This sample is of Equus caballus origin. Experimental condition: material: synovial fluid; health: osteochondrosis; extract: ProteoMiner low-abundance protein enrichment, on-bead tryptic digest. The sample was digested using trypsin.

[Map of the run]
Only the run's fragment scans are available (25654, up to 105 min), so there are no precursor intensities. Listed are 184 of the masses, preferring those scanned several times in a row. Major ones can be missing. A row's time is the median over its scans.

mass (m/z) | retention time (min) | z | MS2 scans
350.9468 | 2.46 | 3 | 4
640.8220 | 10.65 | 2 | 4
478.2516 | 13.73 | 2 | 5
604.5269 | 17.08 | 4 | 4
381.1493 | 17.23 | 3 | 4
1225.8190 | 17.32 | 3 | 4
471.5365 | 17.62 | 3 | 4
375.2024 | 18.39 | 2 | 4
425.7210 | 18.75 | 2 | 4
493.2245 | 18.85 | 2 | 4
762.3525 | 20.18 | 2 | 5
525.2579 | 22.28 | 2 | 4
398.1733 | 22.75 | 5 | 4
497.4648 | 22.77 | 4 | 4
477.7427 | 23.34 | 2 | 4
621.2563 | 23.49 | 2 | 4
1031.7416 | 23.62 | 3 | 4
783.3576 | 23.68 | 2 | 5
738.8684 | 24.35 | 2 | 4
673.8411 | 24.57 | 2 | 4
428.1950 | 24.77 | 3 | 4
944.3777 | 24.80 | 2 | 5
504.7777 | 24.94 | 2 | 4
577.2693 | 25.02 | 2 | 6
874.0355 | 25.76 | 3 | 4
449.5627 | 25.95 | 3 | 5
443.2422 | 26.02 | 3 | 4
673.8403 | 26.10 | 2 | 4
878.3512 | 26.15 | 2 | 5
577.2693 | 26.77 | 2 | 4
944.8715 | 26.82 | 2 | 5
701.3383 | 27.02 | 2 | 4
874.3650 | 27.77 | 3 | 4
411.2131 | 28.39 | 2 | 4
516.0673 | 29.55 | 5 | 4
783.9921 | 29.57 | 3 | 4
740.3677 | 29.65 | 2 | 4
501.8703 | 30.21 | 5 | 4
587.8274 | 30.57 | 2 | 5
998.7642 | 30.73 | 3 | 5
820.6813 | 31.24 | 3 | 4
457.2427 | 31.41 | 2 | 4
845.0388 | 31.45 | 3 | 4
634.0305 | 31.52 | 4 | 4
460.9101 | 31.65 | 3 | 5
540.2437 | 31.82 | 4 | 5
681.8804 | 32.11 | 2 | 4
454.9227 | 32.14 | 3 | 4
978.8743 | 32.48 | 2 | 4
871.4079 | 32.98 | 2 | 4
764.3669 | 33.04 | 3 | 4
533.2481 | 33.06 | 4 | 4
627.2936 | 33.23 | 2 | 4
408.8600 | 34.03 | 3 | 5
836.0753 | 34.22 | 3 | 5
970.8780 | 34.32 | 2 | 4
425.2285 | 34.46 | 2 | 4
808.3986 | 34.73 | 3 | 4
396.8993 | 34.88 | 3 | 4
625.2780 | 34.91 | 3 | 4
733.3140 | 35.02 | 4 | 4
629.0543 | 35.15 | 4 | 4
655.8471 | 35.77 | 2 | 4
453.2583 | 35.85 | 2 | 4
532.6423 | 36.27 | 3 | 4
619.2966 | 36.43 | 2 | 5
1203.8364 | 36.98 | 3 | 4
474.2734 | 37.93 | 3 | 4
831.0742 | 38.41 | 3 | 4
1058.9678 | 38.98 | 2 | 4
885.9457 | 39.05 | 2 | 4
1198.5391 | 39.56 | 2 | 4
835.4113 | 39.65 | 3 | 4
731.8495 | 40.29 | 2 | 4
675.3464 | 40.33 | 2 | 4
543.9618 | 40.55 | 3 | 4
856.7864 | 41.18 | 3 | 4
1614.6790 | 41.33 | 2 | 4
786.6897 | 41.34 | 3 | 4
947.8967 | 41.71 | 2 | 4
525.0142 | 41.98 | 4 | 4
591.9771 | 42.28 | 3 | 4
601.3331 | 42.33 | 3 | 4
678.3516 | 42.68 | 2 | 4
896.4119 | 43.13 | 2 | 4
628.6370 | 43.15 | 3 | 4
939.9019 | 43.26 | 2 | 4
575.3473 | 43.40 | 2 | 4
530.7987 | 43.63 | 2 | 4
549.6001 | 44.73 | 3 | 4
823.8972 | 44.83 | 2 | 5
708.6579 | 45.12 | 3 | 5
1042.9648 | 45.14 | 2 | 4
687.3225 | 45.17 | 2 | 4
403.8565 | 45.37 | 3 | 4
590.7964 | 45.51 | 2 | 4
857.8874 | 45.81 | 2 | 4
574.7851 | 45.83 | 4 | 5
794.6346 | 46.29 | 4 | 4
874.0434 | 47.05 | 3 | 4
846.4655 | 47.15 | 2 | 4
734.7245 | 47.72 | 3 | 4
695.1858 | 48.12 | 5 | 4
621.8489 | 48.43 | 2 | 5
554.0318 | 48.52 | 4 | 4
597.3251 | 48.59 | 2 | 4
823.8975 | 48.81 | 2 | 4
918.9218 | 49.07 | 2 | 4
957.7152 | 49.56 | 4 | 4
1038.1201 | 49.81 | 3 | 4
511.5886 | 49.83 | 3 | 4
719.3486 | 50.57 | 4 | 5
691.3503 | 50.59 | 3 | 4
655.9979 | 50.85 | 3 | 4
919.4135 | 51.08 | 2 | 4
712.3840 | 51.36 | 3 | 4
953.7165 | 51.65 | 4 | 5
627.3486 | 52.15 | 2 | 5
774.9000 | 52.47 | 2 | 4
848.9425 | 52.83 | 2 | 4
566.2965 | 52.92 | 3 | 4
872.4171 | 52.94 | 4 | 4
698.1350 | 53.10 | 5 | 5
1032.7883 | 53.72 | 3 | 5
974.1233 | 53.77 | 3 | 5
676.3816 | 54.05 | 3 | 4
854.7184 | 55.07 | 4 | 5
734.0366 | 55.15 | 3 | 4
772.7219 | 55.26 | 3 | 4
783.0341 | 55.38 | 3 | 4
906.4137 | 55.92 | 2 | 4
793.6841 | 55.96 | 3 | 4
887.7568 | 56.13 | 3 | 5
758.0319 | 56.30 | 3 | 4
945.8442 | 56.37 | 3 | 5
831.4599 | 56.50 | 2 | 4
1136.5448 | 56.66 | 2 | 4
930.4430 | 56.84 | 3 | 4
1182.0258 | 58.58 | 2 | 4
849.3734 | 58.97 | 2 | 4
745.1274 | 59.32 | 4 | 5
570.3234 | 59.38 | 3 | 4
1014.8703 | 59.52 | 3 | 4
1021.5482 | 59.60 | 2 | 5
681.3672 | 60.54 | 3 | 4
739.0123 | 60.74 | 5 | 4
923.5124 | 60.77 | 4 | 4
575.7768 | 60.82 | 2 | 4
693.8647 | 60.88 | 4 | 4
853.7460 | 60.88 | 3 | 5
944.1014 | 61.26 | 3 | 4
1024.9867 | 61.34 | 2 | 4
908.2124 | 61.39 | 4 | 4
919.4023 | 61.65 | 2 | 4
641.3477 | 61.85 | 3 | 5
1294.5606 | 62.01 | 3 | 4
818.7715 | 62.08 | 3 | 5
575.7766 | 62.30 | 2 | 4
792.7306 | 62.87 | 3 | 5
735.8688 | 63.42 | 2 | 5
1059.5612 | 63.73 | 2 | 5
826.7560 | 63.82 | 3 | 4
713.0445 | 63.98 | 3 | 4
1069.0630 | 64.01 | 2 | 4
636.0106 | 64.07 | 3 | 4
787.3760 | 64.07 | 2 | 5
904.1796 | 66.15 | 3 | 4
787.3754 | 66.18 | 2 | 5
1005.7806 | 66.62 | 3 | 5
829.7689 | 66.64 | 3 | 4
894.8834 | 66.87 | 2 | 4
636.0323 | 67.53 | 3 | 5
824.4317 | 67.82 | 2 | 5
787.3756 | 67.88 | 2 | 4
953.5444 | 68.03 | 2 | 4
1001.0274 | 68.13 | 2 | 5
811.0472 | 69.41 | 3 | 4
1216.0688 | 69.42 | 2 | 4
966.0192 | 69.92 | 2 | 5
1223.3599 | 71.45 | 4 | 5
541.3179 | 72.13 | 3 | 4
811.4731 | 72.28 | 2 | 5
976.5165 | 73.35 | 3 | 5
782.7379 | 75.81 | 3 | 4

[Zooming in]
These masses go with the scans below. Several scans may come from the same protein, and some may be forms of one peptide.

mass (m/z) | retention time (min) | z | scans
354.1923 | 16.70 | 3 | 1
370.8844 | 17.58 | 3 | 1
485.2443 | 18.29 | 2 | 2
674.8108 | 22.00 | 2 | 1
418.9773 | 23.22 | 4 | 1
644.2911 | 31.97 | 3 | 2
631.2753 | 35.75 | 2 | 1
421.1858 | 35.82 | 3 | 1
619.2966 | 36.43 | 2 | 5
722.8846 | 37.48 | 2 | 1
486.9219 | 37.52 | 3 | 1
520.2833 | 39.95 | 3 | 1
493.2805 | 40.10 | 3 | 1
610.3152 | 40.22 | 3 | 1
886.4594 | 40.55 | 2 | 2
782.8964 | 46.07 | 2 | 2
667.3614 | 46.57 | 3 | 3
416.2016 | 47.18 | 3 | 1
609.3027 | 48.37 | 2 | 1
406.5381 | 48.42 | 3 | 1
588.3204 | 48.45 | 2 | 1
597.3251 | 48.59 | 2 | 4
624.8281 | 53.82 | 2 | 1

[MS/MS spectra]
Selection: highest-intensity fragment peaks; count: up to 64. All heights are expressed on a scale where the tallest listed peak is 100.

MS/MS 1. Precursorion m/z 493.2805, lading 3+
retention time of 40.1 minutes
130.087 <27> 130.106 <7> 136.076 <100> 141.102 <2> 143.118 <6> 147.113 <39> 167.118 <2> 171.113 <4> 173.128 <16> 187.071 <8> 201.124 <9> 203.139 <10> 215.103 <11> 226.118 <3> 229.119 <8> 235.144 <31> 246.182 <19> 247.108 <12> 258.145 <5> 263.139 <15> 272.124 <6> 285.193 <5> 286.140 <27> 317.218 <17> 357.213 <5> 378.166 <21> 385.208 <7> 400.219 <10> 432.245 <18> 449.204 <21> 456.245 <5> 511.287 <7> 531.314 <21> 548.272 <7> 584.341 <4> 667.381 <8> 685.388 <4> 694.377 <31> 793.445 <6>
Top hit: [Carbamidomethyl]-VKDLATVYVDAVK
Confidence in the match: 70%
Runners-up: something unlisted, probability 30%
Source protein: Apolipoprotein A-I (APOA1, A0A9L0RR06), if the peptide is right
Annotation: immonium Y (136.08), y1 (147.11), y6 (694.38), VY-CO internal (235.14), y1-NH3 (130.09), VDA internal (286.14), YVD internal (378.17), y5 (531.31), YVDA internal (449.20), y2 (246.18), y4 (432.25), y3 (317.22), TV-CO internal (173.13), VY internal (263.14), VD internal (215.10), b3 (400.22), TV internal (201.12), b6-H2O (667.38), DA internal (187.07), DL internal (229.12), VDAV internal (385.21), AV-CO internal (143.12), y7 (793.45), KDL internal (357.21), b2 (285.19), b6 (685.39), AV internal (171.11), b5 (584.34)

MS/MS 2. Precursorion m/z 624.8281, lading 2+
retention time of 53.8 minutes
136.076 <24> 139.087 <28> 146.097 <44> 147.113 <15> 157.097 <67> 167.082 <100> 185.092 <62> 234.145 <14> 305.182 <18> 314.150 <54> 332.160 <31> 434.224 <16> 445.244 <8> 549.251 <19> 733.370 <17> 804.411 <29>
Top hit: [Delta:H(2)C(2)]-ASFLAAIDEASK
Confidence in the match: 90%
Source protein: Apolipoprotein A-I (APOA1, A0A9L0RR06)
Annotation: b2-H2O (167.08), a2 (157.10), b2 (185.09), b3-H2O (314.15), b3 (332.16), y8 (804.41), y5 (549.25), y3 (305.18), y7 (733.37), y4 (434.22), y1 (147.11), y2 (234.15), b4 (445.24)

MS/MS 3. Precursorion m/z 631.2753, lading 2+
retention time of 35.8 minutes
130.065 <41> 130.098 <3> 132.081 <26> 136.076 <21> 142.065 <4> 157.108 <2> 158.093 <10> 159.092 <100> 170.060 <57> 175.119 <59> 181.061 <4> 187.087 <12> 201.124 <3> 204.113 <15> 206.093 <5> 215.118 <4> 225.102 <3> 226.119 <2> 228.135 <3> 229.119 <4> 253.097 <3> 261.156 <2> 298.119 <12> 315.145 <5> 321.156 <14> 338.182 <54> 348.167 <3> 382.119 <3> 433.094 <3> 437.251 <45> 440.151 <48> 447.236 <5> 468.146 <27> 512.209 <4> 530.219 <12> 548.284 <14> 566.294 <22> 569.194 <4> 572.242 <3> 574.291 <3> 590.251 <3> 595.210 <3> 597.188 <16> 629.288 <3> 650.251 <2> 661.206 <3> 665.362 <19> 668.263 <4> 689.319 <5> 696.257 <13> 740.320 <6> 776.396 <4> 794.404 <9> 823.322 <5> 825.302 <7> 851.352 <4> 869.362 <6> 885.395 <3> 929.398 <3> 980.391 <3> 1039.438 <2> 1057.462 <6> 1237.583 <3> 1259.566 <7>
Top hit: WQEEVEVYR, carrying an aluminium ion in place of three protons (+23.958 Da) at an undetermined site
Confidence in the match: 90%
Source protein: Apolipoprotein A-I (APOA1, A0A9L0RR06)
Annotation: immonium W (159.09), y1 (175.12), y2 (338.18), a3 (440.15), y3 (437.25), b3 (468.15), y4 (566.29), immonium Y (136.08), y5 (665.36), b4 (597.19), y2-NH3 (321.16), y4-H2O (548.28), b5 (696.26), b2-NH3 (298.12), y1-NH3 (158.09), y6 (794.40), b6 (825.30), y8-H2O (1057.46), b2 (315.15), a4 (569.19), a5 (668.26), EV internal (229.12), y6-H2O (776.40), y7-H2O (929.40), EV-CO internal (201.12), E[Cation:Al]EV internal (382.12), y1-H2O (157.11)

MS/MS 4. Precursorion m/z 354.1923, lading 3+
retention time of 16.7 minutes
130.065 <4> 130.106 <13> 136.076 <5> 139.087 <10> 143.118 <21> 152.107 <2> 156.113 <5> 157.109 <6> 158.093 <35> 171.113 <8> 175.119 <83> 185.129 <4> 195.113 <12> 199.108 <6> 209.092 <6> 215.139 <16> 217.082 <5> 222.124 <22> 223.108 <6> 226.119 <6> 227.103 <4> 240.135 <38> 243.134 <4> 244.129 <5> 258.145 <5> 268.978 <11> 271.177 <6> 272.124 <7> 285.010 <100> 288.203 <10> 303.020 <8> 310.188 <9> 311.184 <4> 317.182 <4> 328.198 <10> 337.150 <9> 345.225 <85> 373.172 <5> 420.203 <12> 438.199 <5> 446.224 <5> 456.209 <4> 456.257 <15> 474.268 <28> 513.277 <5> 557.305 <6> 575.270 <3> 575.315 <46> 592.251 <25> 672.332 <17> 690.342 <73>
Top hit: LEKDTEGLR
Confidence in the match: 99%
Source protein: Apolipoprotein A-I (APOA1, A0A9L0RR06)
Annotation: y3 (345.23), y1 (175.12), y6 (690.34), y5 (575.32), EK-H2O internal (240.14), y1-NH3 (158.09), y4 (474.27), GL-CO internal (143.12), y6-H2O (672.33), a2 (215.14), y4-H2O (456.26), y2 (288.20), y3-NH3 (328.20), GL internal (171.11), y1-H2O (157.11), y5-H2O (557.31), y2-NH3 (271.18), DT internal (217.08), KD internal (244.13), EK internal (258.15), EKD internal (373.17), b2 (243.13)

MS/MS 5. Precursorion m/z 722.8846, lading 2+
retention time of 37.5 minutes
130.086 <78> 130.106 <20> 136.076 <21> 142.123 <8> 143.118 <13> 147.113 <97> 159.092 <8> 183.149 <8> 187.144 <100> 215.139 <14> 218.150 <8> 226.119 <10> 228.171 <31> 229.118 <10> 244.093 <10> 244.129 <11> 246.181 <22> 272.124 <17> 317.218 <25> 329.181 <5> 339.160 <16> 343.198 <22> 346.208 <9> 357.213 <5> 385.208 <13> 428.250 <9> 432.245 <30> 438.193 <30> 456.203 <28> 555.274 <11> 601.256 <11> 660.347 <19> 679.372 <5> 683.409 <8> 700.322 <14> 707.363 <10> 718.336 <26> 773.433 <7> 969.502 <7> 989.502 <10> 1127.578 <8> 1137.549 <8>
Top hit: VKDLATVYVDAVK plus an aluminium ion in place of three protons (+23.958 Da), site not determined
Confidence in the match: 90%
Source protein: Apolipoprotein A-I (APOA1, A0A9L0RR06)
Annotation: y1 (147.11), y1-NH3 (130.09), b2 (228.17), y4-H2O (438.19), y4 (456.20), y6 (718.34), y3 (317.22), b3 (343.20), y2 (246.18), immonium Y (136.08), y6-H2O (700.32), KD internal (244.13), y5 (555.27), DL internal (229.12), KDLA internal (428.25), KDL internal (357.21)

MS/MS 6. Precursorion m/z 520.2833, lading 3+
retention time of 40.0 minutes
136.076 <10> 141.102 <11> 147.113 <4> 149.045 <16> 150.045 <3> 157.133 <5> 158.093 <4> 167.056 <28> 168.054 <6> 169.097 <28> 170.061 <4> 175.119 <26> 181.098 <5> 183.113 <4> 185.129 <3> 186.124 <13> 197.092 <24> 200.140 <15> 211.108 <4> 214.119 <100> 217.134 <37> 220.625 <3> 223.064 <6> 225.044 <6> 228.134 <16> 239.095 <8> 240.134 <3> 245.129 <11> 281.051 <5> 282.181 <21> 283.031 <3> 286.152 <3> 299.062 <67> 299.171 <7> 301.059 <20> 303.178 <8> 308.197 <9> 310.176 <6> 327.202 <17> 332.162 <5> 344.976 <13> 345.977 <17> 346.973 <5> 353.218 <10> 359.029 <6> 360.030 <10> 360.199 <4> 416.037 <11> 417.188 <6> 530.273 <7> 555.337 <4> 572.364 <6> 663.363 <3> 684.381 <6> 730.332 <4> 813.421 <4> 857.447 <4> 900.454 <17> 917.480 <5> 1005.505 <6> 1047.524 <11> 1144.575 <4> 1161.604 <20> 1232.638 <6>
Top hit: VNLAPFSEELRQR
Confidence in the match: 99%
Source protein: Apolipoprotein A-I (APOA1, A0A9L0RR06)
Annotation: b2 (214.12), y1 (175.12), b2-NH3 (197.09), LAP internal (282.18), y9 (1161.60), b3 (327.20), y7-NH3 (900.45), a2 (186.12), y8-NH3 (1047.52), y2 (303.18), NLA internal (299.17), y10 (1232.64), y5-NH3 (684.38), y4 (572.36), b3-NH3 (310.18), PFS internal (332.16), y7 (917.48), y4-NH3 (555.34), y9-NH3 (1144.58), y1-NH3 (158.09), y6-NH3 (813.42), y2-NH3 (286.15)

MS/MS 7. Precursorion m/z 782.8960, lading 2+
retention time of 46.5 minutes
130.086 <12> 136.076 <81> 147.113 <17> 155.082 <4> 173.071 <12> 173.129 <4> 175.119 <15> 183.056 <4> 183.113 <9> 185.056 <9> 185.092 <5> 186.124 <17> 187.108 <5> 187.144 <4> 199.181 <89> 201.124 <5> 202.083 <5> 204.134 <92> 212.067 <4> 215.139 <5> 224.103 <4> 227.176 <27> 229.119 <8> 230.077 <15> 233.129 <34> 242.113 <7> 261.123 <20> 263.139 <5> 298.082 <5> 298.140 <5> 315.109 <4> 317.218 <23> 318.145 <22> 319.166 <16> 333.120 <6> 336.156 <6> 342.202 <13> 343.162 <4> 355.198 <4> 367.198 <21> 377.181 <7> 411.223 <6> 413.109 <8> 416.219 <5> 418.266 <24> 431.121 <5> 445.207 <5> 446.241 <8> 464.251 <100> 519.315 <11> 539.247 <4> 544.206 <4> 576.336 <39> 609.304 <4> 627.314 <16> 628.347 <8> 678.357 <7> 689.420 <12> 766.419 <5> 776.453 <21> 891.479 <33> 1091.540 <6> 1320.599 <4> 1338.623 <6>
Top hit: LLDNW[Dioxidation]DSLGTTLGK
Confidence in the match: 90%
Source protein: Apolipoprotein A-I (APOA1, A0A9L0RR06)
Annotation: y2 (204.13), a2 (199.18), y6 (576.34), y9 (891.48), b2 (227.18), y4 (418.27), y3 (317.22), y8 (776.45), y1 (147.11), y2-H2O (186.12), DN internal (230.08), b3 (342.20), y1-NH3 (130.09), y7 (689.42), y5 (519.32), SL-H2O internal (183.11), y9++ (446.24), LD internal (229.12), y10-H2O (1091.54), y12 (1338.62), NW[Dioxidation] internal (333.12), SL internal (201.12), DN-CO internal (202.08), y2-NH3 (187.11), TL internal (215.14), LDN internal (343.16), TL-CO internal (187.14), y12-H2O (1320.60), SL-CO internal (173.13)

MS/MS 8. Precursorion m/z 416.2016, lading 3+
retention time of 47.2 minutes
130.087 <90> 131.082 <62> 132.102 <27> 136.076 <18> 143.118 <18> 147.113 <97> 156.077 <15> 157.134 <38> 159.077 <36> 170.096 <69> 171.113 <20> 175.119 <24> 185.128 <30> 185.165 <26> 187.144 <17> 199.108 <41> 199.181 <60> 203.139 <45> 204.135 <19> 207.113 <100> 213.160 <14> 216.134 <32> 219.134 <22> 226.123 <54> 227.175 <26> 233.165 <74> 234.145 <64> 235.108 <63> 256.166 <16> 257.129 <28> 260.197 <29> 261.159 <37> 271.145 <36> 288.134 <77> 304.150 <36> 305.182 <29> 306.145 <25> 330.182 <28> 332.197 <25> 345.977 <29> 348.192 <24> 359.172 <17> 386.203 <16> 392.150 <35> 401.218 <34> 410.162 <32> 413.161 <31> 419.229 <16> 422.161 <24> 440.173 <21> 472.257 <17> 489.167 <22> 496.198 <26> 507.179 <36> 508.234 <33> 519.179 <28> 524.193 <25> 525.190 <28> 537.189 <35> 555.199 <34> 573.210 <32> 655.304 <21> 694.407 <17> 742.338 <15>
Against scan 2, the neutral mass is about 2.06 Da lighter. Recurring here: that scan's y1, y2 and y3.
Top hit: ASFLAAIDEASK, carrying an aluminium ion in place of three protons (+23.958 Da) at an undetermined site
Confidence in the match: 90%
Source protein: Apolipoprotein A-I (APOA1, A0A9L0RR06)
Annotation: y1 (147.11), y1-NH3 (130.09), b3-H2O (288.13), y2 (234.15), a2 (131.08), b2 (159.08), y5-H2O (555.20), b4-H2O (401.22), y2-H2O (216.13), y5 (573.21), y3 (305.18), SFL-H2O internal (330.18), b3 (306.15), FLA internal (332.20), SFL internal (348.19), b5-H2O (472.26), LAA internal (256.17), b4 (419.23)

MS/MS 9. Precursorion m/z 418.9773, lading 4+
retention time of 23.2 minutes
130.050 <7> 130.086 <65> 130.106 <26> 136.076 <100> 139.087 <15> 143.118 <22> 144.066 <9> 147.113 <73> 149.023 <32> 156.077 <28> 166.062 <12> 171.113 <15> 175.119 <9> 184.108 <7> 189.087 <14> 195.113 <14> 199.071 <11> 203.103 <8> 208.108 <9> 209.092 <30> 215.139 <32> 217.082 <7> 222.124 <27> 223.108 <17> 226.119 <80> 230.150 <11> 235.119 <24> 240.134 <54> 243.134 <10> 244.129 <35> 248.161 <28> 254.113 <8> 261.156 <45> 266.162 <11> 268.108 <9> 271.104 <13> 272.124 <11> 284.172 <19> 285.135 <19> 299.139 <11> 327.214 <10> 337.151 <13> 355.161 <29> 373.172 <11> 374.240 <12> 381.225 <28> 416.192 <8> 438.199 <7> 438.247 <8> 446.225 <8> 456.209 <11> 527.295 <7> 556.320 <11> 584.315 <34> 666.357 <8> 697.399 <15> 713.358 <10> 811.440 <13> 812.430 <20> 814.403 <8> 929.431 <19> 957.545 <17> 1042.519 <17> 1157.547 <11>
Top hit: LEKDTEGLRQELNK
Confidence in the match: 90%
Source protein: Apolipoprotein A-I (APOA1, A0A9L0RR06)
Annotation: y1 (147.11), y1-NH3 (130.09), y2 (261.16), y2-NH3 (244.13), a2 (215.14), EKD-H2O internal (355.16), b4-NH3++ (235.12), y8 (957.55), y3 (374.24), EKD internal (373.17), GLR internal (327.21), b2 (243.13), LRQE internal (527.30)

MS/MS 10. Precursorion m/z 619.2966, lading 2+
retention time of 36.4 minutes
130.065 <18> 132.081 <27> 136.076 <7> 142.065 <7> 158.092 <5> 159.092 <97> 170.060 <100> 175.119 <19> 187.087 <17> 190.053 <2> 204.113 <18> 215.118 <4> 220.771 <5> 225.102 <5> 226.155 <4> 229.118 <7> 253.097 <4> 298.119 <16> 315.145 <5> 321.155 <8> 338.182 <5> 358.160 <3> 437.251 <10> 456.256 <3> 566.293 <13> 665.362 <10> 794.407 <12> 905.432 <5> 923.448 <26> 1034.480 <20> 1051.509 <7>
Relative to scan 3, this peptide measures about 23.96 Da lighter. Recurring here: that scan's b2, y1, y2, y3, y4, y5 and y6.
Top hit: WQEEVEVYR
Confidence in the match: 99%
Source protein: Apolipoprotein A-I (APOA1, A0A9L0RR06)
Annotation: immonium W (159.09), y7 (923.45), y8-NH3 (1034.48), y1 (175.12), b2-NH3 (298.12), y4 (566.29), y6 (794.41), y5 (665.36), y3 (437.25), y2-NH3 (321.16), immonium Y (136.08), y8 (1051.51), EV internal (229.12), y2 (338.18), y7-H2O (905.43), b2 (315.15), y1-NH3 (158.09), EEV internal (358.16)

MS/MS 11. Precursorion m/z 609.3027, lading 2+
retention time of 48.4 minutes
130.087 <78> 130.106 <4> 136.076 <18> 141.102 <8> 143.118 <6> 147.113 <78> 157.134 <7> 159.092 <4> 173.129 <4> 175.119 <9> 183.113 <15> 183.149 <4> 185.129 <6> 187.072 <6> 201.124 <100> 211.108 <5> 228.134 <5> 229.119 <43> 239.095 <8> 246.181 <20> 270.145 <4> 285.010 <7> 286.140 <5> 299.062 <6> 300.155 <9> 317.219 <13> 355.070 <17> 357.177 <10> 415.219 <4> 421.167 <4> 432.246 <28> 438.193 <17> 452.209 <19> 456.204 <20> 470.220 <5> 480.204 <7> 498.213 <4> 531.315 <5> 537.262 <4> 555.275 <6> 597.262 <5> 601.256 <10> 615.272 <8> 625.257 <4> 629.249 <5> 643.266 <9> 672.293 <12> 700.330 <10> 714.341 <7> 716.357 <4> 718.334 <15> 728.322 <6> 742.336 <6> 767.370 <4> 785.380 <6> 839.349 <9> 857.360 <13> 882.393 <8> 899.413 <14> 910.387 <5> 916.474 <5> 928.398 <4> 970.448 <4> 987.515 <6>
Compared with scan 5, this peptide measures about 227.16 Da lighter. Shared peaks include that scan's y1, y2, y3, y4, y5 and y6.
Top hit: DLATVYVDAVK + an aluminium ion in place of three protons (+23.958 Da) (site open)
Confidence in the match: 90%
Source protein: Apolipoprotein A-I (APOA1, A0A9L0RR06)
Annotation: a2 (201.12), y1-NH3 (130.09), y1 (147.11), b2 (229.12), y4 (456.20), y2 (246.18), immonium Y (136.08), y4-H2O (438.19), y6 (718.33), y3 (317.22), y6-H2O (700.33), b3 (300.16), LA-CO internal (157.13), LA internal (185.13), y5 (555.28), b2-H2O (211.11), y5-H2O (537.26)

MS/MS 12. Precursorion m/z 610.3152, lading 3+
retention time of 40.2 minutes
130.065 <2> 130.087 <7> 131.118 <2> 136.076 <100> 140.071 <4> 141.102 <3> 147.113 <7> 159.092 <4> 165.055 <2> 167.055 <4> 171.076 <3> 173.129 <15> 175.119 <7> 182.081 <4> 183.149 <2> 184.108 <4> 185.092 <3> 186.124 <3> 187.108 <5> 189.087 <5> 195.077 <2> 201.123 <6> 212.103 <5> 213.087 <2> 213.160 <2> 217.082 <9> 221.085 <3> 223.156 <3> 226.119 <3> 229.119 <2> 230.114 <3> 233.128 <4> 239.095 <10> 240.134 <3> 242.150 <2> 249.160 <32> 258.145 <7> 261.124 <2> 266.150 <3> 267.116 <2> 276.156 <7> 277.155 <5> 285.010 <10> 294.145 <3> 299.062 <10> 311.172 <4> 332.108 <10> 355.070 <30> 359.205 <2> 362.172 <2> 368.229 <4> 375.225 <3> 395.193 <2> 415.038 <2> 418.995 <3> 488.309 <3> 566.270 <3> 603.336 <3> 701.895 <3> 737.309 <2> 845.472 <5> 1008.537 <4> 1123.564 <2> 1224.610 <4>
Top hit: YLQTVTDYGK[Carbamidomethyl]DLVEK
Confidence in the match: 70%
Runners-up: something unlisted, probability 30%
Source protein: Apolipoprotein A-II (APOA2, P83704), if the peptide is right
Annotation: immonium Y (136.08), a2 (249.16), TV-CO internal (173.13), TD internal (217.08), y1 (147.11), y2-H2O (258.15), y1-NH3 (130.09), y2 (276.16), TV internal (201.12), b2 (277.16), QT-H2O internal (212.10), TD-CO internal (189.09), y7 (845.47), y8 (1008.54), y10 (1224.61), QT internal (230.11), y3 (375.23), y5 (603.34), y4 (488.31), DL internal (229.12), y9 (1123.56), LQ internal (242.15), LV internal (213.16)

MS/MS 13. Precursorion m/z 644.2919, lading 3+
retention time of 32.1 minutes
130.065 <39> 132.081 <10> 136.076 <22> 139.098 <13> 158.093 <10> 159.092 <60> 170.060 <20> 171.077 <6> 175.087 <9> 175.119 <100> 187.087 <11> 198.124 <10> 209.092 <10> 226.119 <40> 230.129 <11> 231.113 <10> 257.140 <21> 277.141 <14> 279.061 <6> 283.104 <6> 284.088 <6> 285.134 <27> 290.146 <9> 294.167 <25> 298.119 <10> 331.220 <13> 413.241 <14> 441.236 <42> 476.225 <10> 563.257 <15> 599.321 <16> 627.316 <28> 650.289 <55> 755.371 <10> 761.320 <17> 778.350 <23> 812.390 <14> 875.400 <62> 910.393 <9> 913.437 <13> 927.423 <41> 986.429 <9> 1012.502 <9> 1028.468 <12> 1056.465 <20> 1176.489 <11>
Top hit: RHFWQGDEPQSSWDR
Confidence in the match: 99%
Source protein: Apolipoprotein A-I (APOA1, A0A9L0RR06)
Annotation: y1 (175.12), y7 (875.40), immonium W (159.09), y5 (650.29), b3 (441.24), b7 (927.42), PQ internal (226.12), b4 (627.32), HF internal (285.13), b2 (294.17), y6 (778.35), HF-CO internal (257.14), b8 (1056.47), y6-NH3 (761.32), a4 (599.32), y4 (563.26), b2-NH3 (277.14), b6 (812.39), a3 (413.24), a8 (1028.47), y10 (1176.49), y1-NH3 (158.09), y3 (476.23), b5 (755.37), PQ-CO internal (198.12), y8-H2O (986.43), y2 (290.15), b7-NH3 (910.39)

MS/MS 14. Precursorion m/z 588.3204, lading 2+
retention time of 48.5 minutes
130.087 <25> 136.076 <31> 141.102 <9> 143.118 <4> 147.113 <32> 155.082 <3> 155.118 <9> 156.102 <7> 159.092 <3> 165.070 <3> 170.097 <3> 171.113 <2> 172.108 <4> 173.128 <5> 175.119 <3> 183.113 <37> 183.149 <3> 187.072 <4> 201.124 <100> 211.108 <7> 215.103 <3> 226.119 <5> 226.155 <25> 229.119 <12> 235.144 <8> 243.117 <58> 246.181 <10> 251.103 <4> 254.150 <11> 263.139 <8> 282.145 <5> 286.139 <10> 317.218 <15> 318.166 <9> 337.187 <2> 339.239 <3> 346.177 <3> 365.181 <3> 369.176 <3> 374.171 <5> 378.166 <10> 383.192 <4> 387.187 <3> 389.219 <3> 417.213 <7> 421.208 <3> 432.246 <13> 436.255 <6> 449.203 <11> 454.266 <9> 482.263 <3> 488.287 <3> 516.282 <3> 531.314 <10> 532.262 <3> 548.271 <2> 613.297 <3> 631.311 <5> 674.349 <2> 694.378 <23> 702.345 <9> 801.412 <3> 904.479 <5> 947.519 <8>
Top hit: D[Dehydrated]LATVYVDAVK
Confidence in the match: 50%
Runners-up: DLAT[Dehydrated]VYVDAVK, probability 35%; something unlisted, probability 15%
Source protein: Apolipoprotein A-I (APOA1, A0A9L0RR06)
Annotation (top candidate): a2 (183.11), y1 (147.11), immonium Y (136.08), y1-NH3 (130.09), y6 (694.38), y3 (317.22), y4 (432.25), YVDA internal (449.20), a3 (254.15), VDA internal (286.14), y2 (246.18), y5 (531.31), YVD internal (378.17), a5 (454.27), y9-H2O (947.52), b2 (211.11), b3 (282.15), b4 (383.19), b5 (482.26), b4-H2O (365.18)

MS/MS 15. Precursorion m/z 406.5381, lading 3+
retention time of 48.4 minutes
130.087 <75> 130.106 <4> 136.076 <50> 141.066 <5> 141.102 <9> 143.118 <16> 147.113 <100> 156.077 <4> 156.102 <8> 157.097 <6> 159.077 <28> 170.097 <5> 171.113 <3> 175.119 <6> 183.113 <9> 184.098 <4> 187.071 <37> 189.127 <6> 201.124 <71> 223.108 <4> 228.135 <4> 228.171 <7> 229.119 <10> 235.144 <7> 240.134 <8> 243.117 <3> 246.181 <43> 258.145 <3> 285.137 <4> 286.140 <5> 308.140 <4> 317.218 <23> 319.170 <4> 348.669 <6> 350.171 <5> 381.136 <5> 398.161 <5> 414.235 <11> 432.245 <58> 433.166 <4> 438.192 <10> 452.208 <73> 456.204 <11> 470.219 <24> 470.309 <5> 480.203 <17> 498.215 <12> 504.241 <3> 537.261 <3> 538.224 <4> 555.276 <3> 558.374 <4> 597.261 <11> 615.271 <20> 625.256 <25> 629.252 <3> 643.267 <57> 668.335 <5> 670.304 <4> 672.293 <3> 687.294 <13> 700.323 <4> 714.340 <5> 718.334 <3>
The same neutral mass as scan 11, at another charge and at about the same time. The peaks in common include that scan's b2, y1, y2, y3, y4, y5 and y6.
Top hit: DLATVYVDAVK with an aluminium ion in place of three protons (+23.958 Da); the site is not settled
Confidence in the match: 90%
Source protein: Apolipoprotein A-I (APOA1, A0A9L0RR06)
Annotation: y1 (147.11), y1-NH3 (130.09), a2 (201.12), immonium Y (136.08), y2 (246.18), y3 (317.22), AV-CO internal (143.12), y4 (456.20), b2 (229.12), y4-H2O (438.19), y2-H2O (228.17), y6-H2O (700.32), AV internal (171.11), y6 (718.33), y5 (555.28), y5-H2O (537.26)

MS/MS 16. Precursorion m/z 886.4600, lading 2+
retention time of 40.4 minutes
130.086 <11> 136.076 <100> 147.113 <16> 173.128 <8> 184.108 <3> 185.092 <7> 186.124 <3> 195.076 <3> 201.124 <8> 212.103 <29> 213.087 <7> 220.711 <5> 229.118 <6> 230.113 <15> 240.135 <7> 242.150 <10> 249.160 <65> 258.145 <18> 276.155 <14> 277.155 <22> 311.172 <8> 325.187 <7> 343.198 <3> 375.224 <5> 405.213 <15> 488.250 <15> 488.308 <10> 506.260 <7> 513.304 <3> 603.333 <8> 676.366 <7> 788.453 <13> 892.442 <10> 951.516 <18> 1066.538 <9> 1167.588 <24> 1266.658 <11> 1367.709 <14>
Top hit: YLQTVTDYGKDLVEK
Confidence in the match: 99%
Source protein: Apolipoprotein A-II (APOA2, P83704)
Annotation: immonium Y (136.08), a2 (249.16), QT-H2O internal (212.10), y10 (1167.59), b2 (277.16), y8 (951.52), y2-H2O (258.15), y1 (147.11), b3 (405.21), b4-H2O (488.25), QT internal (230.11), y2 (276.16), y12 (1367.71), y7 (788.45), y11 (1266.66), y1-NH3 (130.09), LQ internal (242.15), y4 (488.31), y9 (1066.54), TV internal (201.12), y5 (603.33), TV-CO internal (173.13), LQT-H2O internal (325.19), b4 (506.26), DL internal (229.12), y3 (375.22), GK internal (186.12), LQT internal (343.20)

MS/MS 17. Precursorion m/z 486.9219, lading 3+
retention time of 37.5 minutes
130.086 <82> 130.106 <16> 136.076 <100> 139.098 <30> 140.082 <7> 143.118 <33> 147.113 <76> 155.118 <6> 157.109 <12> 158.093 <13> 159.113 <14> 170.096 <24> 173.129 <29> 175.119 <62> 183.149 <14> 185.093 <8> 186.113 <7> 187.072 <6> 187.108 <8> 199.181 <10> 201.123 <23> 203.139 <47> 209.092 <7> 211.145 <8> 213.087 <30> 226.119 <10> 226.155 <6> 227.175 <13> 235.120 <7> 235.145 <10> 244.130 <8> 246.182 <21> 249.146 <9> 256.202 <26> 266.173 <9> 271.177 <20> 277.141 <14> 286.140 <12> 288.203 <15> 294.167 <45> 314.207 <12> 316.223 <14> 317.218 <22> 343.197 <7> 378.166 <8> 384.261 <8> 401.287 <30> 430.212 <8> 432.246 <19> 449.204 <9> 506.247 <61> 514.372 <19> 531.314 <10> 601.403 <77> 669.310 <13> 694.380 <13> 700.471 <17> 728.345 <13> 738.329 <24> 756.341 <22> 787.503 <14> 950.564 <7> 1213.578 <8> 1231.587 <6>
Relative to scan 5, this peptide measures about 13.99 Da heavier. Shared peaks include that scan's y1, y2 and y3.
Top hit: VKDLATVYVDAVK with a calcium ion in place of two protons (+37.947 Da); the site is not settled
Confidence in the match: 90%
Source protein: Apolipoprotein A-I (APOA1, A0A9L0RR06)
Annotation: immonium Y (136.08), y1-NH3 (130.09), y1 (147.11), y3 (317.22), y2 (246.18), y4 (432.25), y3++ (159.11), y6 (694.38), VDA internal (286.14), y5 (531.31), YVDA internal (449.20), b2-NH3 (211.15), YVD internal (378.17), b11 (1213.58), y11 (1231.59)

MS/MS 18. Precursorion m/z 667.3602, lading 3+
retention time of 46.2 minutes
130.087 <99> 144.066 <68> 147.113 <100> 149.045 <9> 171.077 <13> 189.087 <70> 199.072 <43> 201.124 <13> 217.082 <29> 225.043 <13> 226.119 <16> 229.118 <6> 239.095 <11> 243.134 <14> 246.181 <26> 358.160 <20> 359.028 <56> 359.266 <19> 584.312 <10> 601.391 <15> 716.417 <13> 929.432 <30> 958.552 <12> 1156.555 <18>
Top hit: DTEGLRQELNKDLELVK
Confidence in the match: 99%
Source protein: Apolipoprotein A-I (APOA1, A0A9L0RR06)
Annotation: y1 (147.11), y1-NH3 (130.09), a2 (189.09), b2-H2O (199.07), b8 (929.43), b2 (217.08), y2 (246.18), DLE internal (358.16), y3 (359.27), b10 (1156.56), y5 (601.39), EL internal (243.13), DL-CO internal (201.12), y6 (716.42), y8 (958.55), DL internal (229.12)

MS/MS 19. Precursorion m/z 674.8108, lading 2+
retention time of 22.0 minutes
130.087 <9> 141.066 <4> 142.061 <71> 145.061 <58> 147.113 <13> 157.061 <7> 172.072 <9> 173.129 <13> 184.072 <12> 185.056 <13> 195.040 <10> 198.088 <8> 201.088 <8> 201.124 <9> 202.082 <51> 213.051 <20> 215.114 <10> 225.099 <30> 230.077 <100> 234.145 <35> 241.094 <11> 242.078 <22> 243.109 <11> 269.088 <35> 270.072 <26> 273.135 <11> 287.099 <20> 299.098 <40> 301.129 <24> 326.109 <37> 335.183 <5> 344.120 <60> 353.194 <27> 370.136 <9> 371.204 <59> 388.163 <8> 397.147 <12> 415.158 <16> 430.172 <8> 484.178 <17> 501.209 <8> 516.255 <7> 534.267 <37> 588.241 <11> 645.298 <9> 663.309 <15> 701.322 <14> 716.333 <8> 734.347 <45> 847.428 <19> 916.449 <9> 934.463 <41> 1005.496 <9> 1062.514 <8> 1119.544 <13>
Top hit: [Carbamidomethyl]-DGGGASLAEYHSK
Confidence in the match: 75%
Runners-up: something unlisted, probability 25%
Source protein: Apolipoprotein A-I (APOA1, A0A9L0RR06), if the peptide is right
Annotation: b2 (230.08), b4 (344.12), y3 (371.20), a1 (145.06), a2 (202.08), y6 (734.35), y8 (934.46), y4 (534.27), b4-H2O (326.11), b3-H2O (269.09), y2 (234.15), HS internal (225.10), y3-H2O (353.19), YH internal (301.13), b3 (287.10), y7 (847.43), b6-H2O (484.18), b5 (415.16), y5 (663.31), y11 (1119.54), y1 (147.11), SL-CO internal (173.13), b5-H2O (397.15), YH-CO internal (273.14), GGGA internal (243.11), y9 (1005.50), SL internal (201.12), y8-H2O (916.45), y1-NH3 (130.09), GGG internal (172.07), y5-H2O (645.30), AEYH internal (501.21), y10 (1062.51), YHS internal (388.16), AE internal (201.09), y6-H2O (716.33), EYH internal (430.17), y4-H2O (516.26)

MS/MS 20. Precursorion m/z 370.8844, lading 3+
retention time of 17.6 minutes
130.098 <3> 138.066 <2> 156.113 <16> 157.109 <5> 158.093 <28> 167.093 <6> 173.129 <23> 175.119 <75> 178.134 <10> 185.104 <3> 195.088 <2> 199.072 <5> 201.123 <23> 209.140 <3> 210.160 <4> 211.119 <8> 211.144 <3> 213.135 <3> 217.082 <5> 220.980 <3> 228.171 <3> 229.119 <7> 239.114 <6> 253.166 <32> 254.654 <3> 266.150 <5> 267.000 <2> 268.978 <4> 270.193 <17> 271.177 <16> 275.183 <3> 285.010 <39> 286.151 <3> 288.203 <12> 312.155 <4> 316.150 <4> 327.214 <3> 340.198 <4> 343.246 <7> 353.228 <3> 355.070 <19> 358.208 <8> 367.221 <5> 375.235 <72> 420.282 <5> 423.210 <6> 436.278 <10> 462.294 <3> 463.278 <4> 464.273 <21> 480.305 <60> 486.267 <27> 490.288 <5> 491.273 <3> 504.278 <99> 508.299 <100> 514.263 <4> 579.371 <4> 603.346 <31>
Top hit: LRTHVESLR
Confidence in the match: 99%
Source protein: Apolipoprotein A-I (APOA1, A0A9L0RR06)
Annotation: b4 (508.30), y4 (504.28), y1 (175.12), y3 (375.24), a4 (480.31), b2-NH3 (253.17), y5 (603.35), y1-NH3 (158.09), y4-H2O (486.27), SL-CO internal (173.13), SL internal (201.12), b2 (270.19), y2-NH3 (271.18), y2 (288.20), y3-NH3 (358.21), TH-CO internal (211.12), VE internal (229.12), a3 (343.25), TH internal (239.11), ES-H2O internal (199.07), ES internal (217.08), y1-H2O (157.11), b4-H2O (490.29), VES internal (316.15), b4-NH3 (491.27), b4++ (254.65), b3-H2O (353.23)

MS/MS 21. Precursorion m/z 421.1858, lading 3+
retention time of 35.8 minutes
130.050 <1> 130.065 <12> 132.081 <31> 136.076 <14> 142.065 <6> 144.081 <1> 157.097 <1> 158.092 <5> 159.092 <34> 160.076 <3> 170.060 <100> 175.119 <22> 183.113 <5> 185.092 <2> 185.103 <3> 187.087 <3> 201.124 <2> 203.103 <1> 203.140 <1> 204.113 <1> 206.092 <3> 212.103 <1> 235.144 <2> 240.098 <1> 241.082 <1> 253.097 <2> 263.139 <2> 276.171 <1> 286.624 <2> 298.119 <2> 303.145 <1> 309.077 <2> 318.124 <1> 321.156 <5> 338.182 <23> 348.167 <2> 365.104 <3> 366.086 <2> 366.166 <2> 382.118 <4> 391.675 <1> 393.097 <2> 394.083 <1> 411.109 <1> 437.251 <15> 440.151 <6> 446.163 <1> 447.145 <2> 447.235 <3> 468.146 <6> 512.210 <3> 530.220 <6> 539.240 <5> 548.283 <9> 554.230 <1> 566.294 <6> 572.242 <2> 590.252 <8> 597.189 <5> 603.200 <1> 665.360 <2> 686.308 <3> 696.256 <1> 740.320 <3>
The same neutral mass as scan 3, in a different charge state and at about the same time. Recurring here: scan 3's b3, b4, b5, y1, y2, y3, y4 and y5.
Top hit: WQEEVEVYR with an aluminium ion in place of three protons (+23.958 Da) (unlocalised)
Confidence in the match: 90%
Source protein: Apolipoprotein A-I (APOA1, A0A9L0RR06)
Annotation: immonium W (159.09), y2 (338.18), y1 (175.12), y3 (437.25), immonium Y (136.08), y4-H2O (548.28), a3 (440.15), b3 (468.15), y4 (566.29), y2-NH3 (321.16), y1-NH3 (158.09), b4 (597.19), E[Cation:Al]EV internal (382.12), b2-NH3 (298.12), y5 (665.36), QE[Cation:Al]E-H2O internal (393.10), QE[Cation:Al]E internal (411.11), b5 (696.26)

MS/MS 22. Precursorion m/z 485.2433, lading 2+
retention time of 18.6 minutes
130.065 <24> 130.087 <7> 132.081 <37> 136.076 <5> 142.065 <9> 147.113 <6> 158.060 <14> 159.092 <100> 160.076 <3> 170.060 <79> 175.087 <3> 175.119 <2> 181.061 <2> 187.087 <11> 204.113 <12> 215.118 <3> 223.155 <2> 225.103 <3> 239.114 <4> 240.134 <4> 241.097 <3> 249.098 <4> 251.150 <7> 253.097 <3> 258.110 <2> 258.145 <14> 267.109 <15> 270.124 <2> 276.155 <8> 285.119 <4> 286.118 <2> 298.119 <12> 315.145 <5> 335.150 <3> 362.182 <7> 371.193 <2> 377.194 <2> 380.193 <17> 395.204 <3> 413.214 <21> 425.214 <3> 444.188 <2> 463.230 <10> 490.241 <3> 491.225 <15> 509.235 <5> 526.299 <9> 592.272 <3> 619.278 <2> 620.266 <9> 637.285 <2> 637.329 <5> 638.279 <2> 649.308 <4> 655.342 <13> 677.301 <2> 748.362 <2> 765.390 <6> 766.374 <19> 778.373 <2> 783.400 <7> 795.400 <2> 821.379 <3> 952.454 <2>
Top hit: WQELHEK
Confidence in the match: 99%
Source protein: Apolipoprotein A-I (APOA1, A0A9L0RR06)
Annotation: immonium W (159.09), y3 (413.21), y6-NH3 (766.37), ELH internal (380.19), y2-H2O (258.15), y5 (655.34), b2-NH3 (298.12), y4 (526.30), y2 (276.16), y1-NH3 (130.09), y6 (783.40), ELH-H2O internal (362.18), y6-H2O (765.39), y1 (147.11), ELHE internal (509.24), y5-H2O (637.33), b2 (315.15), y3-H2O (395.20), QEL internal (371.19), b3 (444.19), b5-NH3 (677.30)

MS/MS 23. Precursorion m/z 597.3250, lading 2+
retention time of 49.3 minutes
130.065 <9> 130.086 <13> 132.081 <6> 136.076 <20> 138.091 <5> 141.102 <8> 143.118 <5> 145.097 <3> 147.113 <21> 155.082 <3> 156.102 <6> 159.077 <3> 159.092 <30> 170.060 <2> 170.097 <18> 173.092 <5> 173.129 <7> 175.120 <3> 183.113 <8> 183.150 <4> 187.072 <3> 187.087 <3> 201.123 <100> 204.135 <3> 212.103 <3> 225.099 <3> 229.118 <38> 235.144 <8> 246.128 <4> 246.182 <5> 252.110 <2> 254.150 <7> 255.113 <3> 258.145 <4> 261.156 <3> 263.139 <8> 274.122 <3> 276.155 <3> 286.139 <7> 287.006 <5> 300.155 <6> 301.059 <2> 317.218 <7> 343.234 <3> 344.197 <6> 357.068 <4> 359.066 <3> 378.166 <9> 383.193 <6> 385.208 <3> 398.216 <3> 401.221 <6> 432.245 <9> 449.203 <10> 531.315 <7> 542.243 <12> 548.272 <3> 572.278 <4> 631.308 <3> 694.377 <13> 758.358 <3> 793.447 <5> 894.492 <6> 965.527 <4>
Relative to scan 11, the neutral mass is about 23.96 Da lighter. Recurring here: that scan's b2, b3, y1, y2 and y3. Moved by the same mass: scan 11's y4 to 432.25, y5 to 531.32, y6 to 694.38.
Top hit: DLATVYVDAVK
Confidence in the match: 99%
Source protein: Apolipoprotein A-I (APOA1, A0A9L0RR06)
Annotation: a2 (201.12), b2 (229.12), y1 (147.11), immonium Y (136.08), y6 (694.38), y1-NH3 (130.09), YVDA internal (449.20), y4 (432.25), YVD internal (378.17), VY internal (263.14), VY-CO internal (235.14), y3 (317.22), VDA internal (286.14), y5 (531.32), y8 (894.49), b3 (300.16), b4-H2O (383.19), y2 (246.18), AT internal (173.09), y7 (793.45), y9 (965.53), AT-CO internal (145.10), DA internal (187.07), AT-H2O internal (155.08), DA-CO internal (159.08), VDAV internal (385.21)

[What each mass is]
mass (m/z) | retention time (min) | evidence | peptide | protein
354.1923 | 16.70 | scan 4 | LEKDTEGLR | APOA1
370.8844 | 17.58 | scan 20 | LRTHVESLR | APOA1
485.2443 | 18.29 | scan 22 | WQELHEK | APOA1
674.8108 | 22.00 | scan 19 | [Carbamidomethyl]-DGGGASLAEYHSK (uncertain) | APOA1, if the peptide is right
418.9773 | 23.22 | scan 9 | LEKDTEGLRQELNK | APOA1
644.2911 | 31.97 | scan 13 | RHFWQGDEPQSSWDR | APOA1
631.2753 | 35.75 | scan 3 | WQEEVEVYR plus an aluminium ion in place of three protons (+23.958 Da), site not determined | APOA1
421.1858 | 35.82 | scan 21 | WQEEVEVYR, carrying an aluminium ion in place of three protons (+23.958 Da) at an undetermined site | APOA1
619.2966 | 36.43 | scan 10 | WQEEVEVYR | APOA1
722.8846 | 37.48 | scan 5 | VKDLATVYVDAVK with an aluminium ion in place of three protons (+23.958 Da) (unlocalised) | APOA1
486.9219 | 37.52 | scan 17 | VKDLATVYVDAVK with a calcium ion in place of two protons (+37.947 Da) (unlocalised) | APOA1
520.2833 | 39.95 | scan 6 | VNLAPFSEELRQR | APOA1
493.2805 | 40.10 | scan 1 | [Carbamidomethyl]-VKDLATVYVDAVK (uncertain) | APOA1, if the peptide is right
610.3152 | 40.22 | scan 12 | YLQTVTDYGK[Carbamidomethyl]DLVEK (uncertain) | APOA2, if the peptide is right
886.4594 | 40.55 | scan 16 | YLQTVTDYGKDLVEK | APOA2
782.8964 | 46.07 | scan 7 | LLDNW[Dioxidation]DSLGTTLGK | APOA1
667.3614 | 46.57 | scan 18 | DTEGLRQELNKDLELVK | APOA1
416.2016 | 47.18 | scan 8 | ASFLAAIDEASK with an aluminium ion in place of three protons (+23.958 Da); the site is not settled | APOA1
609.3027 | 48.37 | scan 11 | DLATVYVDAVK with an aluminium ion in place of three protons (+23.958 Da) (unlocalised) | APOA1
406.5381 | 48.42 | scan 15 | DLATVYVDAVK, carrying an aluminium ion in place of three protons (+23.958 Da) at an undetermined site | APOA1
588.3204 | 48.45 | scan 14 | D[Dehydrated]LATVYVDAVK (site uncertain) | APOA1
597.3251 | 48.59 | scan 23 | DLATVYVDAVK | APOA1
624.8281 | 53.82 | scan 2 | [Delta:H(2)C(2)]-ASFLAAIDEASK | APOA1

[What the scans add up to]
- Scans 2, 3, 4, 5, 6, 7, 8, 9, 10, 11, 13, 14, 15, 17, 18, 20, 21, 22 and 23: 12 peptides of Apolipoprotein A-I (APOA1, A0A9L0RR06). These scans cover residues 19-46, 69-82, 98-117, 131-139, 142-148, 160-181 and 235-246 of its 251 residues. Scans 1 and 19 may belong here too.